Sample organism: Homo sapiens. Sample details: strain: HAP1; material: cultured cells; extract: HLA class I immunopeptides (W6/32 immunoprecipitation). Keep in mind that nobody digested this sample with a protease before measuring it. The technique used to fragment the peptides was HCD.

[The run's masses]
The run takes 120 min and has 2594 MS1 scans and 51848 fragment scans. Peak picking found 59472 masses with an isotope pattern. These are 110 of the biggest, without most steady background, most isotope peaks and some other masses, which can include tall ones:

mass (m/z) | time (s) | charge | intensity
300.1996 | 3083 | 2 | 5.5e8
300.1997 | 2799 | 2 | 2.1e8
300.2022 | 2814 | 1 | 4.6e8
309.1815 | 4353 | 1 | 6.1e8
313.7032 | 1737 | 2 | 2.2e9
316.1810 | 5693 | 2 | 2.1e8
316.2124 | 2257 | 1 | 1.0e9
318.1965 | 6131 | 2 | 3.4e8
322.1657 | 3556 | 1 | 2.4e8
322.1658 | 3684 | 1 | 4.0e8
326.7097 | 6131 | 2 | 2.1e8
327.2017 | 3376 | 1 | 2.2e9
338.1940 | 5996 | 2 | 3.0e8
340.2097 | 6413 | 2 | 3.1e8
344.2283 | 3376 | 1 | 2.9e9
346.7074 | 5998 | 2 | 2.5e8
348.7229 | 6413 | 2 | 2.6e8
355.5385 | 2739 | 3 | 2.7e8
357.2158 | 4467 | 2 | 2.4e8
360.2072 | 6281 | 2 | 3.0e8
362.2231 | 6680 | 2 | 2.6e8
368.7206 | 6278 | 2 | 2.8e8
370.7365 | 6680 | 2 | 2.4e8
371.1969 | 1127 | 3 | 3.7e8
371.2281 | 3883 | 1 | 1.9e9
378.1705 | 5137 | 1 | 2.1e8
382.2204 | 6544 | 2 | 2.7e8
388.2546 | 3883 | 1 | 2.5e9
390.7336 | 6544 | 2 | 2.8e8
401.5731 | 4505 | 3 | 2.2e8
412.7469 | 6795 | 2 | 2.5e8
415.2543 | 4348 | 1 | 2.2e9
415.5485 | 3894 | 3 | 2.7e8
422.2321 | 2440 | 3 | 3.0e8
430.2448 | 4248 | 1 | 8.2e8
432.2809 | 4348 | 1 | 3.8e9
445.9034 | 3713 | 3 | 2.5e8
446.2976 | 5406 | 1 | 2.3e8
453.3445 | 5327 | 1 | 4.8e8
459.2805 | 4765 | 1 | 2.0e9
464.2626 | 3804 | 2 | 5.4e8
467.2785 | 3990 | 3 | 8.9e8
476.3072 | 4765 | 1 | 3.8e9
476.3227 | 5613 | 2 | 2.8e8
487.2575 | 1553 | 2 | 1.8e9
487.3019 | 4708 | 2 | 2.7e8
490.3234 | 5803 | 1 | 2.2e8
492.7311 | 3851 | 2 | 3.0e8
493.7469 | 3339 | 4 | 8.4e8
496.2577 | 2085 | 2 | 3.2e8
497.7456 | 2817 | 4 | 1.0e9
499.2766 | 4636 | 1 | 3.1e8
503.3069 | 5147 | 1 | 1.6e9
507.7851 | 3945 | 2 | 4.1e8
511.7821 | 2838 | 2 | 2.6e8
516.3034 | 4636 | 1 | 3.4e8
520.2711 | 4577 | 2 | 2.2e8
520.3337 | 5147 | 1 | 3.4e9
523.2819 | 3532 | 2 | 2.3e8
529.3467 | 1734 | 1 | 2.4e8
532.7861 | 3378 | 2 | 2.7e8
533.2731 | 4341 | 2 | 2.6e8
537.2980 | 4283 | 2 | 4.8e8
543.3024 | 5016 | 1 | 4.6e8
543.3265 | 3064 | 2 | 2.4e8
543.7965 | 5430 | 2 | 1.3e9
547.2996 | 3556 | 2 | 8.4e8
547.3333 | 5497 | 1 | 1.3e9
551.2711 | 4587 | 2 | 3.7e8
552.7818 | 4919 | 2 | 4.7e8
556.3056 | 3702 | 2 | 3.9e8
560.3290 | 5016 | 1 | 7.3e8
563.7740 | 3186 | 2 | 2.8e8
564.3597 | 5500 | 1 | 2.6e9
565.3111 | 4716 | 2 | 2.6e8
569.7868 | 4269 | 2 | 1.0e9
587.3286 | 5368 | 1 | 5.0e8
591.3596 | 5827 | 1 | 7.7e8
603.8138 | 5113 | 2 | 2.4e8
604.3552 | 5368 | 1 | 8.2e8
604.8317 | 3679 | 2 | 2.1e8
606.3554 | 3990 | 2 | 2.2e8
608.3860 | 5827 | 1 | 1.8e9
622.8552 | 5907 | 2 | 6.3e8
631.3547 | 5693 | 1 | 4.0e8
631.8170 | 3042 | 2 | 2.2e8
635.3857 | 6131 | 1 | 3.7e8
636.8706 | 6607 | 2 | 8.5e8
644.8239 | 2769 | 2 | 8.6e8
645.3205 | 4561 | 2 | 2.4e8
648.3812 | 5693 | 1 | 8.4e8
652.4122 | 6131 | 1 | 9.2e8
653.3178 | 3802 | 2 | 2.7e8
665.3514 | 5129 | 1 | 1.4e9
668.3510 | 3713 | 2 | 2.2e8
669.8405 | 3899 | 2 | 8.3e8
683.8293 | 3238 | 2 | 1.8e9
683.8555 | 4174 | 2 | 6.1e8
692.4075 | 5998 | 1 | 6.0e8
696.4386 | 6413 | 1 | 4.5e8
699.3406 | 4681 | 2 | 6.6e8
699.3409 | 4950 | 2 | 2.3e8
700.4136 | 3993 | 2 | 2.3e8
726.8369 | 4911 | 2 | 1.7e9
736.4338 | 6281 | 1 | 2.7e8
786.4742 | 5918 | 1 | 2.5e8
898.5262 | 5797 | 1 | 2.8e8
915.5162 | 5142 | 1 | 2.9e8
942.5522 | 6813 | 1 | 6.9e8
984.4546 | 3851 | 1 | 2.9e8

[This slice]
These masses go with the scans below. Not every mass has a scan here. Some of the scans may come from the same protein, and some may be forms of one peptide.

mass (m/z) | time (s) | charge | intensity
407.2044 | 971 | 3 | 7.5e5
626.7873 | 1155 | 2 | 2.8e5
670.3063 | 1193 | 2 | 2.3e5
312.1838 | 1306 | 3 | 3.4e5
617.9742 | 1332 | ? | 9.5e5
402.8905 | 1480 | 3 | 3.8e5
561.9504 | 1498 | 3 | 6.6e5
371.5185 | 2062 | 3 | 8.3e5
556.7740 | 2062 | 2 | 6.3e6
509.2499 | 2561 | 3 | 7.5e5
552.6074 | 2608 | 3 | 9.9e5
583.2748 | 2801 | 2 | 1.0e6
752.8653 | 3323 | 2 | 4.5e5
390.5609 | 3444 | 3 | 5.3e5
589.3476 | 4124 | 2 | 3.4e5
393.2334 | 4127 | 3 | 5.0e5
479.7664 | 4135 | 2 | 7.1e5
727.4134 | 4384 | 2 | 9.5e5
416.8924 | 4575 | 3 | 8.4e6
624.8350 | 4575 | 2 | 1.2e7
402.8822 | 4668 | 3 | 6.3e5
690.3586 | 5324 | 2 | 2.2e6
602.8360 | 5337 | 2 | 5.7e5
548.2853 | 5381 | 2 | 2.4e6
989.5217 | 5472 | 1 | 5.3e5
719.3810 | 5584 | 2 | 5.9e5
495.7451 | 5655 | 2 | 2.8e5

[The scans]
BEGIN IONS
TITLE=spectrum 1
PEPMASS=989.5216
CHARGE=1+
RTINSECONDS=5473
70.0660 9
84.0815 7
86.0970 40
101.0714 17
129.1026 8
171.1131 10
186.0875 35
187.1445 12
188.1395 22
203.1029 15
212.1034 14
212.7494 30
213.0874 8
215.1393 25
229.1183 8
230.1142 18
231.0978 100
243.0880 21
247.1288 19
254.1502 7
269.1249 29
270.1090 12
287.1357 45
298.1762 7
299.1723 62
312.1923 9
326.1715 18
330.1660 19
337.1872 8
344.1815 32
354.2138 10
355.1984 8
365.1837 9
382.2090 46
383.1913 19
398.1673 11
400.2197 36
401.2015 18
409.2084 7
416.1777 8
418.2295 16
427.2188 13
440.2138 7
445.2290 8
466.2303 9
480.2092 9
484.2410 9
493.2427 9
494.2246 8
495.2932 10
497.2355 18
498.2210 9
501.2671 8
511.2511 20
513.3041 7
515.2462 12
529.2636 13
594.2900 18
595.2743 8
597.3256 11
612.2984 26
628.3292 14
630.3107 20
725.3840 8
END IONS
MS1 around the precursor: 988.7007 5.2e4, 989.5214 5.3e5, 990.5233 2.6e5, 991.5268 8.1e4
Assignment: TEIGQTLDL (0.99)
From: Farnesyl pyrophosphate synthase (FDPS, P14324)
Peak assignments: 86.0970: immonium L/I; 101.0714: immonium Q; 203.1029: a2; 229.1183: y2-18; 231.0978: b2; 247.1288: y2; 269.1249: internal-GQT-18; 287.1357: internal-GQT; 299.1723: internal-IGQ; 330.1660: internal-TLD; 344.1815: b3; 383.1913: b4-18; 400.2197: internal-IGQT; 401.2015: b4; 501.2671: a5; 511.2511: b5-18; 529.2636: b5; 612.2984: b6-18; 628.3292: y6-18; 630.3107: b6; 725.3840: b7-18

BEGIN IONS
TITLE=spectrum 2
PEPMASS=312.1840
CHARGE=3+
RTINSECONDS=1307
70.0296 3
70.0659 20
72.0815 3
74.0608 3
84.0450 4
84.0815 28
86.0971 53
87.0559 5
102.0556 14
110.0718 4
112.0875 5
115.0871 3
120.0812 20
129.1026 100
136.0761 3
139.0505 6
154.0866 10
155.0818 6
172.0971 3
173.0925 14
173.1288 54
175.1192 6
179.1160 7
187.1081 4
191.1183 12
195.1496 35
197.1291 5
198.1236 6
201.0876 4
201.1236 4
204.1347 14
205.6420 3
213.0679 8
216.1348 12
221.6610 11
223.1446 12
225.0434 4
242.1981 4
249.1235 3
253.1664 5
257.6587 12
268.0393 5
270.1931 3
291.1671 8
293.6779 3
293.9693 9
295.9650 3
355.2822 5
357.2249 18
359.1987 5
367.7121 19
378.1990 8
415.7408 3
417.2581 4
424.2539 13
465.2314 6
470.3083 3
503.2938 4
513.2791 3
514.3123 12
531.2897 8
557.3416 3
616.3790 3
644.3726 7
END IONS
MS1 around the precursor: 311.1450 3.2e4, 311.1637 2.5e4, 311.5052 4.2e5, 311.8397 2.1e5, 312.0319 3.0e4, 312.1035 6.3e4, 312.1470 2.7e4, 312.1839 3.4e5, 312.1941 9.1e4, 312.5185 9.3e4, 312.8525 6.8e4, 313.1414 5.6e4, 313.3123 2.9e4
Assignment: SLRISSSKG (0.99)
From: Keratin, type I cytoskeletal 10 (KRT10, P13645) (or a close relative), a common contaminant
Peak assignments: 84.0815: immonium K-17; 86.0971: immonium L/I; 112.0875: immonium R-17; 173.1288: a2; 179.1160: b3^2; 187.1081: y2-17; 201.1236: b2; 204.1347: y2; 291.1671: y3; 357.2249: b3; 359.1987: y7-17^2; 367.7121: y7^2; 378.1990: y4; 415.7408: y8-17^2; 424.2539: y8^2; 465.2314: y5; 470.3083: b4; 557.3416: b5; 616.3790: a6; 644.3726: b6

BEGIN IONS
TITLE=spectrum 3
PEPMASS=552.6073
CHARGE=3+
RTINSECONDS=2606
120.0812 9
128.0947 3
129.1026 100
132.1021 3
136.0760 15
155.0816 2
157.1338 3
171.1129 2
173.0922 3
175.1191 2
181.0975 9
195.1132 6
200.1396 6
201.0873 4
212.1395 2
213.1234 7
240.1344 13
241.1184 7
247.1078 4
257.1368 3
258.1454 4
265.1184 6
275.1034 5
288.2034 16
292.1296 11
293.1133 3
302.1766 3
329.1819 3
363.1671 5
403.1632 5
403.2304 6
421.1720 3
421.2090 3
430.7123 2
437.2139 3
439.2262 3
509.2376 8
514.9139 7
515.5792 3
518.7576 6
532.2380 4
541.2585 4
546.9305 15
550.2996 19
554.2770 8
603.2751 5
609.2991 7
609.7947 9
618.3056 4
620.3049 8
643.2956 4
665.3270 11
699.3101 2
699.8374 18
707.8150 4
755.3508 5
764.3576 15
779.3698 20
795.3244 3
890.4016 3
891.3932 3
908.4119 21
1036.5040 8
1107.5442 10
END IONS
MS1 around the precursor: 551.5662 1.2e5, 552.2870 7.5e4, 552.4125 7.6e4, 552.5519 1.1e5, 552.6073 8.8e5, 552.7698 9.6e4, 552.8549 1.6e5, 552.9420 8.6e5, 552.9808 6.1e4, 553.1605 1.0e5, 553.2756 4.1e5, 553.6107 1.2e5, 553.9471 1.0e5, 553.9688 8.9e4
Assignment: KEYQAKENDFDRL (0.99)
From: Coatomer subunit epsilon (COPE, O14579)
Peak assignments: 120.0812: immonium F; 132.1021: y1; 136.0760: immonium Y; 200.1396: internal-AK; 240.1344: b2-18; 241.1184: b2-17; 258.1454: b2; 265.1184: internal-EY-28; 275.1034: internal-EY-18; 288.2034: y2; 292.1296: internal-YQ; 293.1133: internal-EY; 329.1819: internal-AKE; 363.1671: internal-YQA; 403.1632: internal-EYQ-18; 403.2304: y3; 421.1720: internal-EYQ; 421.2090: b3; 430.7123: b7-17^2; 439.2262: b7^2; 518.7576: y8^2; 532.2380: b4-17; 546.9305: precursor-17^3; 550.2996: y4; 554.2770: y9^2; 603.2751: b5-17; 609.2991: y10-18^2; 609.7947: y10-17^2; 618.3056: y10^2; 620.3049: b5; 665.3270: y5; 699.8374: y11^2; 755.3508: y12-18^2; 764.3576: y12^2; 779.3698: y6; 890.4016: y7-18; 891.3932: y7-17; 908.4119: y7; 1036.5040: y8; 1107.5442: y9

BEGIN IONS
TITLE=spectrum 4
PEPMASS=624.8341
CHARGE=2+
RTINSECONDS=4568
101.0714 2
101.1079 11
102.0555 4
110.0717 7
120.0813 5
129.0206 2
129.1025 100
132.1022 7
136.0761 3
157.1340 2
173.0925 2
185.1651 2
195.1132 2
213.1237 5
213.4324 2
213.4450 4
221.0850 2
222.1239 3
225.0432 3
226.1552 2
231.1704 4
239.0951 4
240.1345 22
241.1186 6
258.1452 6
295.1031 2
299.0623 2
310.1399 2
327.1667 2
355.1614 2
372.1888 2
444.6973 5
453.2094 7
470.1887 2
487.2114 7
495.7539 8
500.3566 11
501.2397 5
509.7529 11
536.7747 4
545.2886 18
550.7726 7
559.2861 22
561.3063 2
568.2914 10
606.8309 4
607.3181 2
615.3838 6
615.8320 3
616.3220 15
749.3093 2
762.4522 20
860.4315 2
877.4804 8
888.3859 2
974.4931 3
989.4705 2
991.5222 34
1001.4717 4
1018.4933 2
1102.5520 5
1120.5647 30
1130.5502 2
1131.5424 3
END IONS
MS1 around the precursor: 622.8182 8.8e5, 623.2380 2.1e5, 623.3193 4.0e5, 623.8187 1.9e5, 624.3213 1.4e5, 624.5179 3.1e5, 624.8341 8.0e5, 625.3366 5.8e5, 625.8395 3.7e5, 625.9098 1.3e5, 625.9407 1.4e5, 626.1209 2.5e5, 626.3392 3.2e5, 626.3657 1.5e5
Assignment: KENDFDRLVL (0.99)
From: Coatomer subunit epsilon (COPE, O14579)
Peak assignments: 101.1079: a1; 102.0555: immonium E; 120.0813: immonium F; 132.1022: y1; 231.1704: y2; 240.1345: b2-18; 241.1186: b2-17; 258.1452: b2; 355.1614: b3-17; 372.1888: b3; 444.6973: b7-17^2; 453.2094: b7^2; 470.1887: b4-17; 487.2114: b4; 500.3566: y4; 501.2397: b8-17^2; 509.7529: b8^2; 550.7726: b9-17^2; 559.2861: b9^2; 615.3838: y5; 615.8320: precursor-18^2; 616.3220: precursor-17^2; 749.3093: b6; 762.4522: y6; 877.4804: y7; 888.3859: b7-17; 974.4931: y8-17; 991.5222: y8; 1001.4717: b8-17; 1018.4933: b8; 1102.5520: y9-18; 1120.5647: y9

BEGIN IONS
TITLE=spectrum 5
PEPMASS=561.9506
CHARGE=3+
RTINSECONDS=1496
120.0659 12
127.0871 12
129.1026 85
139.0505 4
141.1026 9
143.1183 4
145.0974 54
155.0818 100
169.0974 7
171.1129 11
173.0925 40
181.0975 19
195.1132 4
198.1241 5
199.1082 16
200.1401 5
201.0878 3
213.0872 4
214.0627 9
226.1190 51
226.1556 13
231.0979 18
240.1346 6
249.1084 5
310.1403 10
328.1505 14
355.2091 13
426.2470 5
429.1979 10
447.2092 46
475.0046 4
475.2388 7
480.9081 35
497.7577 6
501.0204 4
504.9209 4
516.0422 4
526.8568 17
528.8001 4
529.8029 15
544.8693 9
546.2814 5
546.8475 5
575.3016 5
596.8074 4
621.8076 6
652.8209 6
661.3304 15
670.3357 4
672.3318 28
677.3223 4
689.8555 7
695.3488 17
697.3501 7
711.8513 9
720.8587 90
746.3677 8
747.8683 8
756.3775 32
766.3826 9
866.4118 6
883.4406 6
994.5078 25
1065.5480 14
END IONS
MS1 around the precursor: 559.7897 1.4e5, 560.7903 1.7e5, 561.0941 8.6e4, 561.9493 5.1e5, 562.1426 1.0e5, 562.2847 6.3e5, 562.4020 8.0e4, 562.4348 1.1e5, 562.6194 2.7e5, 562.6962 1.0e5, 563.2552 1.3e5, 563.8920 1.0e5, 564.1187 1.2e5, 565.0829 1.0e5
Assignment: ATAPTRPQDGNKPTET (0.99)
From: RNA-binding protein EWS (EWSR1, Q01844)
Peak assignments: 120.0659: y1; 141.1026: internal-AP-28; 145.0974: a2; 155.0818: b2-18; 169.0974: internal-AP; 171.1129: internal-PT-28; 173.0925: b2; 181.0975: internal-PT-18; 199.1082: internal-PT; 226.1190: b3-18; 226.1556: internal-KP; 231.0979: y2-18; 249.1084: y2; 310.1403: internal-PTE-18; 328.1505: internal-PTE; 355.2091: internal-PTR; 426.2470: internal-APTR; 429.1979: y4-18; 447.2092: y4; 480.9081: y13^3; 575.3016: y5; 621.8076: y11^2; 672.3318: y12^2; 695.3488: internal-PTRPQD; 711.8513: y13-18^2; 720.8587: y13^2; 746.3677: y7; 747.8683: y14-17^2; 756.3775: y14^2

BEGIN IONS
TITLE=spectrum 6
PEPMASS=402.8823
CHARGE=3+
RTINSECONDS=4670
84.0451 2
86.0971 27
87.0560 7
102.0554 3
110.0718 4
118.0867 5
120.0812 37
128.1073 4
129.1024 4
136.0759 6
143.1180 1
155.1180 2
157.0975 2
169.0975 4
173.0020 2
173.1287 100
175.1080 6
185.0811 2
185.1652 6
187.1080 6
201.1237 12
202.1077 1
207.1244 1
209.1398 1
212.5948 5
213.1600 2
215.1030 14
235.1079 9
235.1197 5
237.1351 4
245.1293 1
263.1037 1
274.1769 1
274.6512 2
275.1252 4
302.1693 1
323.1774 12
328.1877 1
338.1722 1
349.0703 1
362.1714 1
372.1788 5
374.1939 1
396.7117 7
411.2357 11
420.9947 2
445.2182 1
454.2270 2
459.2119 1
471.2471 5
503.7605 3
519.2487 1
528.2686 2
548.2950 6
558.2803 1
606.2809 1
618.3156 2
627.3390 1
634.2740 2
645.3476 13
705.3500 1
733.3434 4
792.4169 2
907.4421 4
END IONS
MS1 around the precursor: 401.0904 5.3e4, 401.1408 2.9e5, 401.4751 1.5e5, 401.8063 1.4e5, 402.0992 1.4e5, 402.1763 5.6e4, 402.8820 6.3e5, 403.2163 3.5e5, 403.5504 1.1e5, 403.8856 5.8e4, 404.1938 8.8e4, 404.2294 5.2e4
Assignment: SLVDFPHHVGV (0.99)
From: Protein WWC3 (WWC3, Q9ULE0)
Peak assignments: 86.0971: immonium L/I; 110.0718: immonium H; 118.0867: y1; 120.0812: immonium F; 157.0975: y2-18; 173.1287: a2; 175.1080: y2; 185.1652: internal-LV-28; 187.1080: internal-VD-28; 201.1237: b2; 207.1244: internal-PH-28; 209.1398: internal-HV-28; 213.1600: internal-LV; 215.1030: internal-VD; 235.1079: internal-DF-28; 235.1197: internal-PH; 237.1351: internal-HV; 245.1293: internal-FP; 263.1037: internal-DF; 274.1769: y3; 274.6512: y5^2; 275.1252: internal-HH; 323.1774: y6^2; 328.1877: internal-LVD; 362.1714: internal-VDF; 372.1788: internal-PHH; 374.1939: internal-HHV; 396.7117: y7^2; 411.2357: y4; 445.2182: y8-18^2; 454.2270: y8^2; 471.2471: internal-PHHV; 503.7605: y9^2; 519.2487: internal-FPHH; 528.2686: internal-PHHVG; 548.2950: y5; 645.3476: y6; 792.4169: y7; 907.4421: y8

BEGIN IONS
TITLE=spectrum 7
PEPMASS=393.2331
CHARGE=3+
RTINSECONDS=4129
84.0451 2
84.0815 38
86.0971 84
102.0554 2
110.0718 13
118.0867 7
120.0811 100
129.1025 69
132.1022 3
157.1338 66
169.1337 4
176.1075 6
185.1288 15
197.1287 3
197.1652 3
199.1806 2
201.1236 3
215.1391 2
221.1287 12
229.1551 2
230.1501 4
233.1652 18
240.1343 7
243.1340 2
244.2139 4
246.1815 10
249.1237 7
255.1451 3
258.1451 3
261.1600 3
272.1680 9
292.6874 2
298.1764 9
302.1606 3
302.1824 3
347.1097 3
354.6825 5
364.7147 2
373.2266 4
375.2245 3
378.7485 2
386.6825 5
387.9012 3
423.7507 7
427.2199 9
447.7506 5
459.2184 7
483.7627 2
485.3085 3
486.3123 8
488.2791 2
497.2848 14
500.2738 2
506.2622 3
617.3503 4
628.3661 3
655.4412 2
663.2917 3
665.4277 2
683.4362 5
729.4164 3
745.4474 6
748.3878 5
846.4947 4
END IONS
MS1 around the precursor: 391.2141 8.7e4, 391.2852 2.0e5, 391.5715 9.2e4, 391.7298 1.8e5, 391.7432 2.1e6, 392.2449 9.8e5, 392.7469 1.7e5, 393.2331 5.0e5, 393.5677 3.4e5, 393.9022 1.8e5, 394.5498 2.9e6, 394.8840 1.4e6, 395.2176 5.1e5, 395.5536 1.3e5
Assignment: ALFTKELEKV (0.99)
From: Nucleobindin-2 (NUCB2, P80303) (or a close relative)
Peak assignments: 84.0451: immonium E-18; 84.0815: immonium K-17; 86.0971: immonium L/I; 102.0554: immonium E; 118.0867: y1; 120.0811: immonium F; 157.1338: a2; 185.1288: b2; 215.1391: internal-EL-28; 221.1287: internal-FT-28; 229.1551: y2-17; 230.1501: internal-TK; 233.1652: internal-LF-28; 240.1343: internal-KE-18; 243.1340: internal-EL; 246.1815: y2; 249.1237: internal-FT; 258.1451: internal-KE; 261.1600: internal-LF; 272.1680: b5-18^2; 364.7147: y6-17^2; 373.2266: y6^2; 375.2245: y3; 423.7507: y7^2; 488.2791: y8-18^2; 497.2848: y8^2; 500.2738: internal-KELE; 506.2622: internal-FTKE; 617.3503: y5; 745.4474: y6; 846.4947: y7

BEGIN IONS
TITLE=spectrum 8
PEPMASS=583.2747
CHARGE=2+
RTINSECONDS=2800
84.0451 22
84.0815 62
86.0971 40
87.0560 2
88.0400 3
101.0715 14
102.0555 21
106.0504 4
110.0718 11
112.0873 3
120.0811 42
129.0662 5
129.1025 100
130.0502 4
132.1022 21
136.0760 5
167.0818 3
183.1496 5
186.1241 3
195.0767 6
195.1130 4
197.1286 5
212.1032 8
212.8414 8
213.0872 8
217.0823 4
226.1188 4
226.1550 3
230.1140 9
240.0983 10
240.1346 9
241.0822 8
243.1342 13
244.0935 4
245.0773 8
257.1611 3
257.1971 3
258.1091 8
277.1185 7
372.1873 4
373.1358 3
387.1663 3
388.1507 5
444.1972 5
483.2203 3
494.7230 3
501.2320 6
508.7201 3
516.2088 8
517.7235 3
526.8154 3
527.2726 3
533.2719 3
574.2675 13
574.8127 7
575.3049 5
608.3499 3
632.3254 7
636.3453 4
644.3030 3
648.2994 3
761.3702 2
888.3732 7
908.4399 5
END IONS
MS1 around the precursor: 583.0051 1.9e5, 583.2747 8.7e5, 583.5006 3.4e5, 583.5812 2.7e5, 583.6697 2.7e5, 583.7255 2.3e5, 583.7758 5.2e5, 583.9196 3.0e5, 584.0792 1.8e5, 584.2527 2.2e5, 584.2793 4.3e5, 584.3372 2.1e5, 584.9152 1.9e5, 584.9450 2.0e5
Assignment: QEFEKQDEL (0.99)
From: Cullin-associated NEDD8-dissociated protein 1 (CAND1, Q86VP6) (or a close relative)
Peak assignments: 84.0451: immonium E-18; 84.0815: immonium K-17; 86.0971: immonium L/I; 88.0400: immonium D; 101.0715: a1; 102.0555: immonium E; 120.0811: immonium F; 132.1022: y1; 230.1140: a2; 240.0983: b2-18; 241.0822: b2-17; 243.1342: y2-18; 258.1091: b2; 372.1873: y6-18^2; 373.1358: internal-QDE; 387.1663: b3-18; 388.1507: b3-17; 444.1972: b7-18^2; 501.2320: internal-EKQD; 508.7201: b8-18^2; 516.2088: b4-18; 517.7235: b8^2; 533.2719: internal-FEKQ; 574.2675: precursor-18^2; 632.3254: y5; 644.3030: b5-18; 761.3702: y6; 888.3732: b7-17; 908.4399: y7

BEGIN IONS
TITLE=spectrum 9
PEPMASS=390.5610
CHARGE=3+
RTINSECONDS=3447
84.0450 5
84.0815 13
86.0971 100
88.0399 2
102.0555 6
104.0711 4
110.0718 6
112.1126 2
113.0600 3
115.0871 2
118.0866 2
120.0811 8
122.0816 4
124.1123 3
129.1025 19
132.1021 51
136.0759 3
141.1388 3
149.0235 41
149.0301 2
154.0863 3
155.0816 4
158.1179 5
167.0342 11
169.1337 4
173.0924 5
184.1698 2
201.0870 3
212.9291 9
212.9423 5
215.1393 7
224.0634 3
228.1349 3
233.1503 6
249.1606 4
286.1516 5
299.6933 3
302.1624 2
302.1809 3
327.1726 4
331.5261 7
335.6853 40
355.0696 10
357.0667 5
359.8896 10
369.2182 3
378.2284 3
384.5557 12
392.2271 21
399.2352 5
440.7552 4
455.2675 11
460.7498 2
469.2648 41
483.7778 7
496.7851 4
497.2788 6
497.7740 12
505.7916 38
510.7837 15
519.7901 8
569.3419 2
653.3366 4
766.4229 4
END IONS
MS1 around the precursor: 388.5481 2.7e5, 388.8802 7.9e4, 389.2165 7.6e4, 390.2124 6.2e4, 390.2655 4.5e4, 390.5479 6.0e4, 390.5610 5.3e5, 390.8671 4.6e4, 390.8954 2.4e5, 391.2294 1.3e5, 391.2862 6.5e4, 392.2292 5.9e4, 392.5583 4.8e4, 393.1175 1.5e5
Assignment: REIRDIPGTL (0.99)
From: Ankyrin repeat domain-containing protein 50 (ANKRD50, Q9ULJ7)
Peak assignments: 84.0450: immonium E-18; 86.0971: immonium L/I; 88.0399: immonium D; 102.0555: immonium E; 132.1021: y1; 155.0816: internal-PG; 215.1393: y2-18; 233.1503: y2; 286.1516: b2; 327.1726: b5-17^2; 335.6853: b5^2; 369.2182: y4-18; 384.5557: precursor-18^3; 392.2271: b6^2; 399.2352: b3; 440.7552: b7^2; 460.7498: b8-17^2; 469.2648: b8^2; 510.7837: b9-18^2; 519.7901: b9^2; 653.3366: b5-17; 766.4229: b6-17

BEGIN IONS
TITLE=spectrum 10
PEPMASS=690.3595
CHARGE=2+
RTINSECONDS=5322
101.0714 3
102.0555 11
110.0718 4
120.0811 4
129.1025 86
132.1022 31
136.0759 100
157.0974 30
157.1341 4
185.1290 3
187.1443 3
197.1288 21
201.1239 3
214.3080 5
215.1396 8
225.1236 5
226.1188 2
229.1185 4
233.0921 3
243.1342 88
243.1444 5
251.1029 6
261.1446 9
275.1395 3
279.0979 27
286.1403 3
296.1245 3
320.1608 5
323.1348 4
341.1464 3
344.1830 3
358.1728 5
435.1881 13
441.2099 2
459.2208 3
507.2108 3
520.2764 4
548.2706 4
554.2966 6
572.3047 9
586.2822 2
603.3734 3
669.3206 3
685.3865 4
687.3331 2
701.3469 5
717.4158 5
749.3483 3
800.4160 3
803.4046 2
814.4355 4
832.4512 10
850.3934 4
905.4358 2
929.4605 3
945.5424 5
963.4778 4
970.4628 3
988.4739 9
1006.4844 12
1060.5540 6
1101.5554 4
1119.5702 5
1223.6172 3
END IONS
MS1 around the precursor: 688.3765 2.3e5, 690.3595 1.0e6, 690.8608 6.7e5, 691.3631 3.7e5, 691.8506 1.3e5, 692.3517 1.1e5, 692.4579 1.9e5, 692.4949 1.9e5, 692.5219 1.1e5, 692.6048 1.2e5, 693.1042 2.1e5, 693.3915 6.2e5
Assignment: GVYDIDNKTIEL (0.99)
From: Copine-3 (CPNE3, O75131)
Peak assignments: 102.0555: immonium E; 129.1025: a2; 132.1022: y1; 136.0759: immonium Y; 157.0974: b2; 187.1443: internal-TI-28; 197.1288: internal-TI-18; 201.1239: internal-DI-28; 215.1396: internal-TI; 229.1185: internal-DI; 243.1342: y2-18; 243.1444: internal-NK; 251.1029: internal-YD-28; 261.1446: y2; 279.0979: internal-YD; 320.1608: b3; 344.1830: internal-TIE; 358.1728: internal-DNK; 435.1881: b4; 459.2208: internal-DNKT; 507.2108: internal-YDID; 520.2764: a5; 548.2706: b5; 603.3734: y5; 717.4158: y6; 814.4355: y7-18; 905.4358: b8; 988.4739: b9-18; 1006.4844: b9; 1060.5540: y9; 1101.5554: b10-18; 1119.5702: b10; 1223.6172: y10

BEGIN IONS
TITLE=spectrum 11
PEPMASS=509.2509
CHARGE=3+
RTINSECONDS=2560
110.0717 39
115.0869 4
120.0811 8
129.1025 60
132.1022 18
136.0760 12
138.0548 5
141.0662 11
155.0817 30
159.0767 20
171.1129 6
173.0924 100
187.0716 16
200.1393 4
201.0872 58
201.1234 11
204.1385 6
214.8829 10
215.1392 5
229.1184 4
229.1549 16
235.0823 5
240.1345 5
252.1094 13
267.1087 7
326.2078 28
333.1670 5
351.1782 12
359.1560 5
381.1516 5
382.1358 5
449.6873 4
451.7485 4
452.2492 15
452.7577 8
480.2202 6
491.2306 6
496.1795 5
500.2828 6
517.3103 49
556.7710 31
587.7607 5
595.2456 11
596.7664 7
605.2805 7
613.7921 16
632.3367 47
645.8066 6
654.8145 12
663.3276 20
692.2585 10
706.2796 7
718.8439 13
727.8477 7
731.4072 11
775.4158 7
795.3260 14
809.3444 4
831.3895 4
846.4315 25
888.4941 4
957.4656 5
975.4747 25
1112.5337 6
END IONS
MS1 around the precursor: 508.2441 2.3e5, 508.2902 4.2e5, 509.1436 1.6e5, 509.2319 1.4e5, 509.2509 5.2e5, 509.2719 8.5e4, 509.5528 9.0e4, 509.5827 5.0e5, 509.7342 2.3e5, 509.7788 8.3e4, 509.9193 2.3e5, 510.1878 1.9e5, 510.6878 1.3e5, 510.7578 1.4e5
Assignment: AEVNHEDVDGRTAL (0.99)
From: Ankyrin repeat domain-containing protein 50 (ANKRD50, Q9ULJ7)
Peak assignments: 110.0717: immonium H; 132.1022: y1; 173.0924: a2; 201.0872: b2; 201.1234: internal-EV-28; 229.1184: internal-EV; 252.1094: internal-NH; 267.1087: internal-HE; 351.1782: internal-VNH; 381.1516: internal-NHE; 382.1358: internal-HED; 480.2202: internal-EVNH; 496.1795: internal-NHED; 500.2828: y5-17; 517.3103: y5; 556.7710: y10^2; 605.2805: y11-17^2; 613.7921: y11^2; 632.3367: y6; 654.8145: y12-17^2; 663.3276: y12^2; 718.8439: y13-18^2; 727.8477: y13^2; 731.4072: y7; 795.3260: b7; 846.4315: y8; 957.4656: y9-18; 975.4747: y9; 1112.5337: y10

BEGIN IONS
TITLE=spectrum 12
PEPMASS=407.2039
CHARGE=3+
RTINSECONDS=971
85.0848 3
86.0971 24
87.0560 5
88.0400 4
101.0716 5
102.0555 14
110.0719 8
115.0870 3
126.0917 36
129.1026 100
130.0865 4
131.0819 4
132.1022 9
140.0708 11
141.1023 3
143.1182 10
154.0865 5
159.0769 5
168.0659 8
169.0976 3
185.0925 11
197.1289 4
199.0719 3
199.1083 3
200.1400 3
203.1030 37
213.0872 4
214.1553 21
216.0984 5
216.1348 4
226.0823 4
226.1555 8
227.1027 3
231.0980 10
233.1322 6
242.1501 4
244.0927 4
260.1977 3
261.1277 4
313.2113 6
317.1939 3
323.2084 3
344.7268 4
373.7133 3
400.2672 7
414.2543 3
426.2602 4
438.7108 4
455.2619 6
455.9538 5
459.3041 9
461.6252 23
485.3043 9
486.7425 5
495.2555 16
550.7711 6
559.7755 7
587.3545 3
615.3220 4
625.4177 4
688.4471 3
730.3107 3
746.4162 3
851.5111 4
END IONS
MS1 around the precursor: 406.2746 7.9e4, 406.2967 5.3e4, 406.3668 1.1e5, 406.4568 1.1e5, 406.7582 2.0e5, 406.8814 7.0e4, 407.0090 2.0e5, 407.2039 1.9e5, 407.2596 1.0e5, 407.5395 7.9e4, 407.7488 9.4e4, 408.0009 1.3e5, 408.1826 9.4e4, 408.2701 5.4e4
Assignment: TENEERNSKL (0.99)
From: Mitochondrial nucleoid-associated protein 1 (MTNAP1, Q9BSJ5)
Peak assignments: 86.0971: immonium L/I; 87.0560: immonium N; 102.0555: immonium E; 132.1022: y1; 203.1030: a2; 213.0872: b2-18; 231.0980: b2; 260.1977: y2; 373.7133: y6^2; 486.7425: y8-17^2; 495.2555: y8^2; 550.7711: y9-18^2; 559.7755: y9^2; 746.4162: y6

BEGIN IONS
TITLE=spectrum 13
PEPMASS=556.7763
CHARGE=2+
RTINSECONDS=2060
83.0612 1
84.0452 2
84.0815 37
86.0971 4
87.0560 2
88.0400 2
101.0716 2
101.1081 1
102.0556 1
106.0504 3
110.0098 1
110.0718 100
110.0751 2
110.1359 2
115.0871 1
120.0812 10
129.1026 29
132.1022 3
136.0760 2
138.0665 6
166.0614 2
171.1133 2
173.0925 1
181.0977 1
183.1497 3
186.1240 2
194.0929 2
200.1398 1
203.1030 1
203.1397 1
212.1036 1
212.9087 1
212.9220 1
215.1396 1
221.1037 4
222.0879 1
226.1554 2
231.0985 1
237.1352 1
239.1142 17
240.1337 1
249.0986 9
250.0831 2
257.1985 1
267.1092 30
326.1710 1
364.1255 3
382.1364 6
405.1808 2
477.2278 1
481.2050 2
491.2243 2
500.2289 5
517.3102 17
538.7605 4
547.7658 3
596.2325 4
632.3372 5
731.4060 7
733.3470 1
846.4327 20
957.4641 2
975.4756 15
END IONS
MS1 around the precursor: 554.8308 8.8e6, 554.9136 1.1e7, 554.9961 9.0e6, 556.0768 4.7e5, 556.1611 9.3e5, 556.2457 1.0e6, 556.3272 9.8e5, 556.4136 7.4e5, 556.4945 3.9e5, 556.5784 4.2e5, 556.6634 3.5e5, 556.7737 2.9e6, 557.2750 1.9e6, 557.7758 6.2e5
Compared with scan 11, this peptide measures about 413.19 Da lighter. Recurring here: scan 11's y1, y5, y6, y7, y8 and y9. Moved by the same mass: scan 11's b7 to 382.1364 (b3 here).
Assignment: HEDVDGRTAL (0.90)
From: Ankyrin repeat domain-containing protein 50 (ANKRD50, Q9ULJ7)
Peak assignments: 84.0452: immonium E-18; 86.0971: immonium L/I; 88.0400: immonium D; 102.0556: immonium E; 110.0718: immonium H; 132.1022: y1; 173.0925: internal-TA; 203.1397: y2; 239.1142: a2; 249.0986: b2-18; 267.1092: b2; 364.1255: b3-18; 382.1364: b3; 405.1808: b7^2; 481.2050: b4; 491.2243: b9^2; 517.3102: y5; 547.7658: precursor-18^2; 596.2325: b5; 632.3372: y6; 731.4060: y7; 846.4327: y8; 957.4641: y9-18; 975.4756: y9

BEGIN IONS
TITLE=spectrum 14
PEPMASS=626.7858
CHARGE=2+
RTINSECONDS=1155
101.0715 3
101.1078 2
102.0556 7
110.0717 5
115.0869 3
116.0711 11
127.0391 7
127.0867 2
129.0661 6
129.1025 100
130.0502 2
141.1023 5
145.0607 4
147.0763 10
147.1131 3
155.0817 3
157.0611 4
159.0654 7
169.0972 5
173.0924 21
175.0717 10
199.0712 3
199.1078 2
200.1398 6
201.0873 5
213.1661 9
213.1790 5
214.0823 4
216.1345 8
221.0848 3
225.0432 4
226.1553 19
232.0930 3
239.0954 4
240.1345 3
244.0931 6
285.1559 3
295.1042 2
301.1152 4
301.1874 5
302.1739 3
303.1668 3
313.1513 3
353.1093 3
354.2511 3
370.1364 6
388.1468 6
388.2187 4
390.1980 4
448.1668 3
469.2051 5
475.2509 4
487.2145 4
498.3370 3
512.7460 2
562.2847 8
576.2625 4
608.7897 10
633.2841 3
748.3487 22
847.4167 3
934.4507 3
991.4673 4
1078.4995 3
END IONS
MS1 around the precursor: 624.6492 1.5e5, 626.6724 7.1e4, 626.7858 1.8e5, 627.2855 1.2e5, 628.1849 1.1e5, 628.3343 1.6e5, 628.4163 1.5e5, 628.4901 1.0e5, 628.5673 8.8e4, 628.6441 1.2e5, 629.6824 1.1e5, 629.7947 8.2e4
Assignment: SSSGSVGESSSKGP (0.90)
From: Keratin, type I cytoskeletal 10 (KRT10, P13645) (or a close relative), a common contaminant
Peak assignments: 101.1078: immonium K; 102.0556: immonium E; 116.0711: y1; 147.0763: a2; 155.0817: y2-18; 157.0611: b2-18; 173.0924: y2; 175.0717: b2; 214.0823: internal-SSG-18; 232.0930: internal-SSG; 244.0931: b3-18; 285.1559: internal-SSK-18; 301.1152: b4-18; 301.1874: y3; 303.1668: internal-SSK; 388.1468: b5-18; 388.2187: y4; 390.1980: internal-SSSK; 475.2509: y5; 487.2145: b6-18; 562.2847: y6; 748.3487: y8; 847.4167: y9; 934.4507: y10; 991.4673: y11; 1078.4995: y12

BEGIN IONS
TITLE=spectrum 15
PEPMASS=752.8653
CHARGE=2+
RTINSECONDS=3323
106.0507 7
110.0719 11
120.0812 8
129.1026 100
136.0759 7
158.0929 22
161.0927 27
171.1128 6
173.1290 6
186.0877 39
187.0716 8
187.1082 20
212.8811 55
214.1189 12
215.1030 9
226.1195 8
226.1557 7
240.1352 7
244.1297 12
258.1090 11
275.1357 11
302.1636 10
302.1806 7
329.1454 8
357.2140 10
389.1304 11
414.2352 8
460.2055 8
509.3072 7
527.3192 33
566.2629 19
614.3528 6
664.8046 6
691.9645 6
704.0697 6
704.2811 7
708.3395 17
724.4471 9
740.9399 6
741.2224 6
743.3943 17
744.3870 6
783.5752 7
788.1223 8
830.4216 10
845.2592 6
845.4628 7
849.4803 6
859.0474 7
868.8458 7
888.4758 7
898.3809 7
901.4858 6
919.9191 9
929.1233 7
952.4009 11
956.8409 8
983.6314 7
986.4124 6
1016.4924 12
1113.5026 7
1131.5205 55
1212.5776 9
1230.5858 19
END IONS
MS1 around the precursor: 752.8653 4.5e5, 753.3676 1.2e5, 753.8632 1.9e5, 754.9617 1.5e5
Assignment: KDLGLSESGEDVNAA (0.99)
From: Protein disulfide-isomerase A4 (PDIA4, P13667)
Peak assignments: 161.0927: y2; 226.1195: b2-18; 244.1297: b2; 258.1090: y3-17; 275.1357: y3; 329.1454: internal-DVN; 357.2140: b3; 389.1304: internal-SGED; 414.2352: b4; 509.3072: b5-18; 527.3192: b5; 566.2629: b11^2; 614.3528: b6; 708.3395: b14^2; 743.3943: b7; 830.4216: b8; 1016.4924: b10; 1113.5026: b11-18; 1131.5205: b11; 1212.5776: b12-18; 1230.5858: b12

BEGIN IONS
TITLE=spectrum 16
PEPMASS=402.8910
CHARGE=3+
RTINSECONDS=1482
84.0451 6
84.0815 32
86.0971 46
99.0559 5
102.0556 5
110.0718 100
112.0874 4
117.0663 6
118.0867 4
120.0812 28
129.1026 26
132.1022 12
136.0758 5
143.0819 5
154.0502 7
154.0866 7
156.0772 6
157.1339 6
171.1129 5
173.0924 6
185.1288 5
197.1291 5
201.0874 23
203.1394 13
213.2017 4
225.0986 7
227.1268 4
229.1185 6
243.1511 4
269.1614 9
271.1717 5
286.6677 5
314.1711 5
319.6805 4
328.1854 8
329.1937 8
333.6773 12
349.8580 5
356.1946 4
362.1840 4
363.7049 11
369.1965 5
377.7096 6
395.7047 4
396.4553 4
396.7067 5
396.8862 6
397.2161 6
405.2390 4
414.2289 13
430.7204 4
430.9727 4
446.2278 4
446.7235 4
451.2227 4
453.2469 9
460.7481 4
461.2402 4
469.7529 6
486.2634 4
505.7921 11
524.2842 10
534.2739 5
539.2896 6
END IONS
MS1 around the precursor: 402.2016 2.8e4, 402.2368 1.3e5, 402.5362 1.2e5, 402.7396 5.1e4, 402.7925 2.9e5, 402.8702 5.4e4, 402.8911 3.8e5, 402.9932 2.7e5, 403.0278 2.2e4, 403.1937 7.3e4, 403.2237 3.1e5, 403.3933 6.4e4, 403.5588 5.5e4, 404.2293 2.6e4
Assignment: KRHFNAPSHI (0.99)
From: Large ribosomal subunit protein uL24 (RPL26, P61254)
Peak assignments: 84.0815: immonium K-17; 86.0971: immonium L/I; 110.0718: immonium H; 112.0874: immonium R-17; 120.0812: immonium F; 132.1022: y1; 225.0986: internal-SH; 227.1268: y4^2; 269.1614: y2; 333.6773: b5-17^2; 356.1946: y3; 369.1965: b6-17^2; 377.7096: b6^2; 396.8862: precursor-18^3; 397.2161: precursor-17^3; 405.2390: b3-17; 453.2469: y4; 460.7481: b8-18^2; 461.2402: b8-17^2; 469.7529: b8^2; 524.2842: y5

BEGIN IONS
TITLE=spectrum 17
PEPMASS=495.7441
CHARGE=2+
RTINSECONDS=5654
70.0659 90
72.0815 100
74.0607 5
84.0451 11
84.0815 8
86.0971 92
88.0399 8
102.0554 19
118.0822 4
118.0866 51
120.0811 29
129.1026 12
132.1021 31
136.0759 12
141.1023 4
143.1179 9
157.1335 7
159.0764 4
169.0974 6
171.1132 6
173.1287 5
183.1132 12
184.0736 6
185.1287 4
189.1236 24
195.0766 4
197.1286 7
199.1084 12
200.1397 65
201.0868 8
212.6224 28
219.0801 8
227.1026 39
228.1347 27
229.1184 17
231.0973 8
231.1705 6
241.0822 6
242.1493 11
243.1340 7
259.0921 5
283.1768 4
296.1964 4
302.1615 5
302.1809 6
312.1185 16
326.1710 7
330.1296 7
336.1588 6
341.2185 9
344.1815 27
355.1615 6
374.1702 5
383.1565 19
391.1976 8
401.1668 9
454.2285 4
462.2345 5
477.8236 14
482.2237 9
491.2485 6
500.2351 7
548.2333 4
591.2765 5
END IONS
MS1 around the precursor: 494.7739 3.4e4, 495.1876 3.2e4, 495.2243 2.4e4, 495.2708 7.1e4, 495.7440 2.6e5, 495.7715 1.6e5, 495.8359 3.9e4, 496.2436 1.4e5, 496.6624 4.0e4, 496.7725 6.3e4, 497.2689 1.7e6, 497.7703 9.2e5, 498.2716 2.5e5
Assignment: EEAAVFPEV (0.99)
From: Serine/threonine-protein kinase RIO3 (RIOK3, O14730)
Peak assignments: 70.0659: immonium P; 72.0815: immonium V; 84.0451: immonium E-18; 102.0554: a1; 118.0866: y1; 120.0811: immonium F; 143.1179: internal-AV-28; 171.1132: internal-AV; 199.1084: internal-PE-28; 201.0868: internal-EA; 227.1026: internal-PE; 229.1184: y2-18; 231.0973: a2; 241.0822: b2-18; 242.1493: internal-AAV; 259.0921: b2; 312.1185: b3-18; 326.1710: y3-18; 330.1296: b3; 344.1815: y3; 374.1702: internal-FPE; 383.1565: b4-18; 401.1668: b4; 482.2237: b5-18; 491.2485: y4; 500.2351: b5

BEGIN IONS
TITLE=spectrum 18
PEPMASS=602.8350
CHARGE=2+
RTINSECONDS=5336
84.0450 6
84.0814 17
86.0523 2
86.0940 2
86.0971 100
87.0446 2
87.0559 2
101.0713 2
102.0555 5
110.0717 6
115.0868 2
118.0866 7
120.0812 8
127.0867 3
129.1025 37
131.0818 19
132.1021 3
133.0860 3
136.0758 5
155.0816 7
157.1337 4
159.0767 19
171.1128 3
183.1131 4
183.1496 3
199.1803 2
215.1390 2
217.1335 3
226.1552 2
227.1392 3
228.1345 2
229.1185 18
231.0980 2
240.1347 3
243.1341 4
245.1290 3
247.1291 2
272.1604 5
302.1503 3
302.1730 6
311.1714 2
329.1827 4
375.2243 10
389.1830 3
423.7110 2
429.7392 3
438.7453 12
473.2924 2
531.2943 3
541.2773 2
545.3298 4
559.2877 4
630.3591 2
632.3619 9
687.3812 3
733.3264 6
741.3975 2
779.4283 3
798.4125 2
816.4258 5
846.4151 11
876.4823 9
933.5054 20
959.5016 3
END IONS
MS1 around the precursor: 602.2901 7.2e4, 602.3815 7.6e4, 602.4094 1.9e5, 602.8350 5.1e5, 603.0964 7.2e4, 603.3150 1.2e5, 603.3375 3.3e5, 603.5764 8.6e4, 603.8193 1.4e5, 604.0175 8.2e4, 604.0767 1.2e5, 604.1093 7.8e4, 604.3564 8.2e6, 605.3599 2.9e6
Assignment: SAIGPFSGLKEV (0.99)
From: KRR1 small subunit processome component homolog (KRR1, Q13601)
Peak assignments: 84.0450: immonium E-18; 84.0814: immonium K-17; 86.0971: immonium L/I; 102.0555: immonium E; 118.0866: y1; 120.0812: immonium F; 127.0867: internal-GP-28; 131.0818: a2; 155.0816: internal-GP; 159.0767: b2; 171.1128: internal-IG; 217.1335: internal-PF-28; 229.1185: y2-18; 245.1290: internal-PF; 247.1291: y2; 272.1604: b3; 302.1503: internal-GPF; 311.1714: b4-18; 329.1827: b4; 375.2243: y3; 389.1830: internal-GPFS; 429.7392: y8-18^2; 438.7453: y8^2; 545.3298: y5; 630.3591: internal-PFSGLK; 632.3619: y6; 779.4283: y7; 876.4823: y8; 933.5054: y9

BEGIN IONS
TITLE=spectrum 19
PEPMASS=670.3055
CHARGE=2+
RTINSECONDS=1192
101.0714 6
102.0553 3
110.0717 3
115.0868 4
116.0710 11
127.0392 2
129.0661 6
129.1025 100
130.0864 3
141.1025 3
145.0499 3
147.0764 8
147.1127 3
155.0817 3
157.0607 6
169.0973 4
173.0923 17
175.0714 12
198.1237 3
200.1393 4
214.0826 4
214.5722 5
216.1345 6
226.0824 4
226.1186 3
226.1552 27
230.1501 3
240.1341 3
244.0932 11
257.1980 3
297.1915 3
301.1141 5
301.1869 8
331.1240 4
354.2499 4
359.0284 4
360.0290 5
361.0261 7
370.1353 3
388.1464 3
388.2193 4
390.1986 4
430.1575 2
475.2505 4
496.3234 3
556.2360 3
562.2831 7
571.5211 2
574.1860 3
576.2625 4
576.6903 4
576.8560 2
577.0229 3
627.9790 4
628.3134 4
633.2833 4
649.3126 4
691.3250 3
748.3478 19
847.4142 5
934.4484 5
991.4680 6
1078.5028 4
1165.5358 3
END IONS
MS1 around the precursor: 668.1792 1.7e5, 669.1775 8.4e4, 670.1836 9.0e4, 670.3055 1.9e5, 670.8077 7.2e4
Against scan 14, the neutral mass is about 87.04 Da heavier. Recurring here: that scan's y4, y5, y6, y8, y9, y10, y11 and y12.
Assignment: SSSSGSVGESSSKGP (0.99)
From: Keratin, type I cytoskeletal 10 (KRT10, P13645) (or a close relative), a common contaminant
Peak assignments: 102.0553: immonium E; 116.0710: y1; 147.0764: a2; 155.0817: y2-18; 157.0607: b2-18; 173.0923: y2; 175.0714: b2; 244.0932: b3-18; 301.1869: y3; 331.1240: b4-18; 388.1464: b5-18; 388.2193: y4; 390.1986: internal-SSSK; 475.2505: y5; 562.2831: y6; 691.3250: y7; 748.3478: y8; 847.4142: y9; 934.4484: y10; 991.4680: y11; 1078.5028: y12; 1165.5358: y13

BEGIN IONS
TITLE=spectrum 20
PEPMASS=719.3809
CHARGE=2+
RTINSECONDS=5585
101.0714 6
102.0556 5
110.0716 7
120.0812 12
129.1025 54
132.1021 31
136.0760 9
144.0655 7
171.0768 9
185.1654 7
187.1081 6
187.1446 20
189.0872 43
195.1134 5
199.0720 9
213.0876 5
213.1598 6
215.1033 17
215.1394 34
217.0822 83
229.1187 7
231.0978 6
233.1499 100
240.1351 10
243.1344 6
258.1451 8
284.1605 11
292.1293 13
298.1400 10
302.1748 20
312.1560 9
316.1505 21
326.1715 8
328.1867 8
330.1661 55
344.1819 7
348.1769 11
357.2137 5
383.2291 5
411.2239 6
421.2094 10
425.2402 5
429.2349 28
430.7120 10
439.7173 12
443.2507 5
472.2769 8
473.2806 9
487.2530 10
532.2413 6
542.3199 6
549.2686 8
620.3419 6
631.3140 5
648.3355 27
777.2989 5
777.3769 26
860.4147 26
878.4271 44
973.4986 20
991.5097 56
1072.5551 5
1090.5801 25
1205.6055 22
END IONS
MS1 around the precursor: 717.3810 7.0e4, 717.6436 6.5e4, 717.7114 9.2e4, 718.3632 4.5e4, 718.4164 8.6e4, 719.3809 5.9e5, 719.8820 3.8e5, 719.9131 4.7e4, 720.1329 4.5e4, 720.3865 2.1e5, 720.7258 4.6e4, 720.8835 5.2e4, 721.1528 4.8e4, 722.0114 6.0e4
Assignment: KEYQVETIVDTL (0.99)
From: Cullin-associated NEDD8-dissociated protein 1 (CAND1, Q86VP6) (or a close relative)
Peak assignments: 101.0714: immonium Q; 102.0556: immonium E; 132.1021: y1; 136.0760: immonium Y; 185.1654: internal-IV-28; 187.1081: internal-VD-28; 189.0872: internal-DT-28; 199.0720: internal-DT-18; 213.0876: internal-ET-18; 213.1598: internal-IV; 215.1033: internal-VD; 215.1394: y2-18; 217.0822: internal-DT; 229.1187: internal-VE; 231.0978: internal-ET; 233.1499: y2; 240.1351: b2-18; 258.1451: b2; 292.1293: internal-YQ; 298.1400: internal-VDT-18; 316.1505: internal-VDT; 326.1715: internal-ETI-18; 328.1867: internal-IVD; 330.1661: y3-18; 344.1819: internal-ETI; 348.1769: y3; 421.2094: b3; 429.2349: y4-18; 430.7120: b7-18^2; 439.7173: b7^2; 443.2507: internal-VETI; 487.2530: b8-18^2; 532.2413: b4-17; 542.3199: y5-18; 549.2686: b4; 620.3419: a5; 631.3140: b5-17; 648.3355: b5; 777.3769: b6; 860.4147: b7-18; 878.4271: b7; 973.4986: b8-18; 991.5097: b8; 1090.5801: b9; 1205.6055: b10

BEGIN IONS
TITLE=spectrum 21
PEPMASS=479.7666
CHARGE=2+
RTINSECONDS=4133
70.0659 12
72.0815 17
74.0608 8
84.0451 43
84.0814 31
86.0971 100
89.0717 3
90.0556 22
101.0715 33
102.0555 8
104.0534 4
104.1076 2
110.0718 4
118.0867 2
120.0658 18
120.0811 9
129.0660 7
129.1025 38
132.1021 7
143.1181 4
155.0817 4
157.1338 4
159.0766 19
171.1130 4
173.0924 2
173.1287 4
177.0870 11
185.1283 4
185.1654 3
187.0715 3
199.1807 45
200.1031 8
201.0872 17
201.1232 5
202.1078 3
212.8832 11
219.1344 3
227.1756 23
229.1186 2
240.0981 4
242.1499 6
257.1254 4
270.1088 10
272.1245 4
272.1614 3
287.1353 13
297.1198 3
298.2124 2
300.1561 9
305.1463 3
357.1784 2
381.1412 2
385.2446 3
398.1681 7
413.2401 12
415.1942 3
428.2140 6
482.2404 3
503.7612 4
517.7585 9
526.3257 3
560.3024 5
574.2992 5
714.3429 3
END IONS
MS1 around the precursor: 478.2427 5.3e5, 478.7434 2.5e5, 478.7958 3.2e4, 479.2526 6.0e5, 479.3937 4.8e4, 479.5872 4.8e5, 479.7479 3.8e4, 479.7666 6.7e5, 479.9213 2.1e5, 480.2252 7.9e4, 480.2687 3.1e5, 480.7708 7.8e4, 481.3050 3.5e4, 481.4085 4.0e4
Assignment: LLADIQQGT (0.98)
From: WAS/WASL-interacting protein family member 3 (WIPF3, A6NGB9)
Peak assignments: 74.0608: immonium T; 84.0451: immonium Q-17; 86.0971: immonium L/I; 101.0715: immonium Q; 102.0555: y1-18; 120.0658: y1; 159.0766: y2-18; 177.0870: y2; 199.1807: a2; 227.1756: b2; 287.1353: y3-18; 298.2124: b3; 300.1561: internal-LAD; 305.1463: y3; 357.1784: internal-DIQ; 385.2446: a4; 413.2401: b4; 415.1942: y4-18; 428.2140: internal-ADIQ; 526.3257: b5; 714.3429: y7-18

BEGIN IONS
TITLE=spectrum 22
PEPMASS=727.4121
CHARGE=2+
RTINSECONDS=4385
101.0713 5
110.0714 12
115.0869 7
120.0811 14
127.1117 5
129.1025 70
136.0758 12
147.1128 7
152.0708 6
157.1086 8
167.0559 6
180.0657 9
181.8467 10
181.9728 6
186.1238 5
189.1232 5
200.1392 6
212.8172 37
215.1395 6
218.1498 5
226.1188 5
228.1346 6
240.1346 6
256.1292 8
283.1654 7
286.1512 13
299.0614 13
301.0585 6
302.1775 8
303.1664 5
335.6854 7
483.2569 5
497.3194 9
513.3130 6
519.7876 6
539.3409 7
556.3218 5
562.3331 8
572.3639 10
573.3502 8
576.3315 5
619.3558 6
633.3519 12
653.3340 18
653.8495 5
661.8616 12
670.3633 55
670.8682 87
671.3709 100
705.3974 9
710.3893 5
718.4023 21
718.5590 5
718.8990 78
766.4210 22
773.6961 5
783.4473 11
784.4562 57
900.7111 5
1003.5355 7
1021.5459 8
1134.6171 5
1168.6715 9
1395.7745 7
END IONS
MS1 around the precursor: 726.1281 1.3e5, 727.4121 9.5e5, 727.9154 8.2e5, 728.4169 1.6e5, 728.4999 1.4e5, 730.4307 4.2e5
Assignment: REIRDIPGTLNGL (0.99)
From: Ankyrin repeat domain-containing protein 50 (ANKRD50, Q9ULJ7)
Peak assignments: 189.1232: y2; 200.1392: internal-LN-28; 215.1395: internal-TL; 228.1346: internal-LN; 256.1292: internal-PGT; 286.1512: b2; 303.1664: y3; 483.2569: internal-PGTLN; 519.7876: b9^2; 576.3315: b10^2; 633.3519: b11^2; 653.3340: b5-17; 661.8616: b12^2; 670.3633: b5; 671.3709: y7; 718.4023: precursor-18^2; 718.8990: precursor-17^2; 766.4210: b6-17; 783.4473: b6; 784.4562: y8; 1021.5459: b9-17; 1134.6171: b10-17; 1168.6715: y11

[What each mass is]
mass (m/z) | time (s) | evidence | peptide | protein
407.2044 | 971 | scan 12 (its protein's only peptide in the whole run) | TENEERNSKL | MTNAP1 (rests on one peptide)
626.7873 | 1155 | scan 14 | SSSGSVGESSSKGP | KRT10 (or a close relative), a contaminant
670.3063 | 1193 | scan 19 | SSSSGSVGESSSKGP | KRT10 (or a close relative), a contaminant
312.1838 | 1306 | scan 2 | SLRISSSKG | KRT10 (or a close relative), a contaminant
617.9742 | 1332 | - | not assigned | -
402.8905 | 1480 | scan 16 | KRHFNAPSHI | RPL26
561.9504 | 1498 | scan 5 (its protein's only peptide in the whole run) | ATAPTRPQDGNKPTET | EWSR1 (rests on one peptide)
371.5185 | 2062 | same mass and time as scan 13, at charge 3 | HEDVDGRTAL | ANKRD50
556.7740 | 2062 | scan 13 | HEDVDGRTAL | ANKRD50
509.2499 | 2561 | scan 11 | AEVNHEDVDGRTAL | ANKRD50
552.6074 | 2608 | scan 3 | KEYQAKENDFDRL | COPE
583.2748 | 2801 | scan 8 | QEFEKQDEL | CAND1 (or a close relative)
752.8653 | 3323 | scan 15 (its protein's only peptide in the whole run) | KDLGLSESGEDVNAA | PDIA4 (rests on one peptide)
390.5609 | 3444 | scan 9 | REIRDIPGTL | ANKRD50
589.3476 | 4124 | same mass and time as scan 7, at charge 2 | ALFTKELEKV | NUCB2 (or a close relative)
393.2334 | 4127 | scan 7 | ALFTKELEKV | NUCB2 (or a close relative)
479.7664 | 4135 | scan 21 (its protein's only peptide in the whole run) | LLADIQQGT | WIPF3 (rests on one peptide)
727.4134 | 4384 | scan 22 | REIRDIPGTLNGL | ANKRD50
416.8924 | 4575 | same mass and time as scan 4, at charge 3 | KENDFDRLVL | COPE
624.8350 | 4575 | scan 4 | KENDFDRLVL | COPE
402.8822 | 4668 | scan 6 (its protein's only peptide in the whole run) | SLVDFPHHVGV | WWC3 (rests on one peptide)
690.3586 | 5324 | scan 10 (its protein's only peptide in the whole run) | GVYDIDNKTIEL | CPNE3 (rests on one peptide)
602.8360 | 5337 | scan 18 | SAIGPFSGLKEV | KRR1
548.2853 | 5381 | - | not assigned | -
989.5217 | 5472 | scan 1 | TEIGQTLDL | FDPS
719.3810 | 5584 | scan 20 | KEYQVETIVDTL | CAND1 (or a close relative)
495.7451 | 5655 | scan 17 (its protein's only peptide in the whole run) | EEAAVFPEV | RIOK3 (rests on one peptide)

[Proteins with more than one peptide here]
- Scans 2, 14 and 19: 3 peptides of Keratin, type I cytoskeletal 10 (KRT10, P13645), a common contaminant. These scans cover residues 33-41 and 568-582 of its 584 residues.
- Scans 3 and 4: 2 peptides of Coatomer subunit epsilon (COPE, O14579). These scans cover residues 288-302 of its 308 residues.
- Scans 8 and 20: 2 peptides of Cullin-associated NEDD8-dissociated protein 1 (CAND1, Q86VP6). These scans cover residues 80-91 and 1164-1172 of its 1230 residues. Each could also come from a close relative.
- Scans 9, 11, 13 and 22: 4 peptides of Ankyrin repeat domain-containing protein 50 (ANKRD50, Q9ULJ7). These scans cover residues 321-333 and 701-714 of its 1429 residues.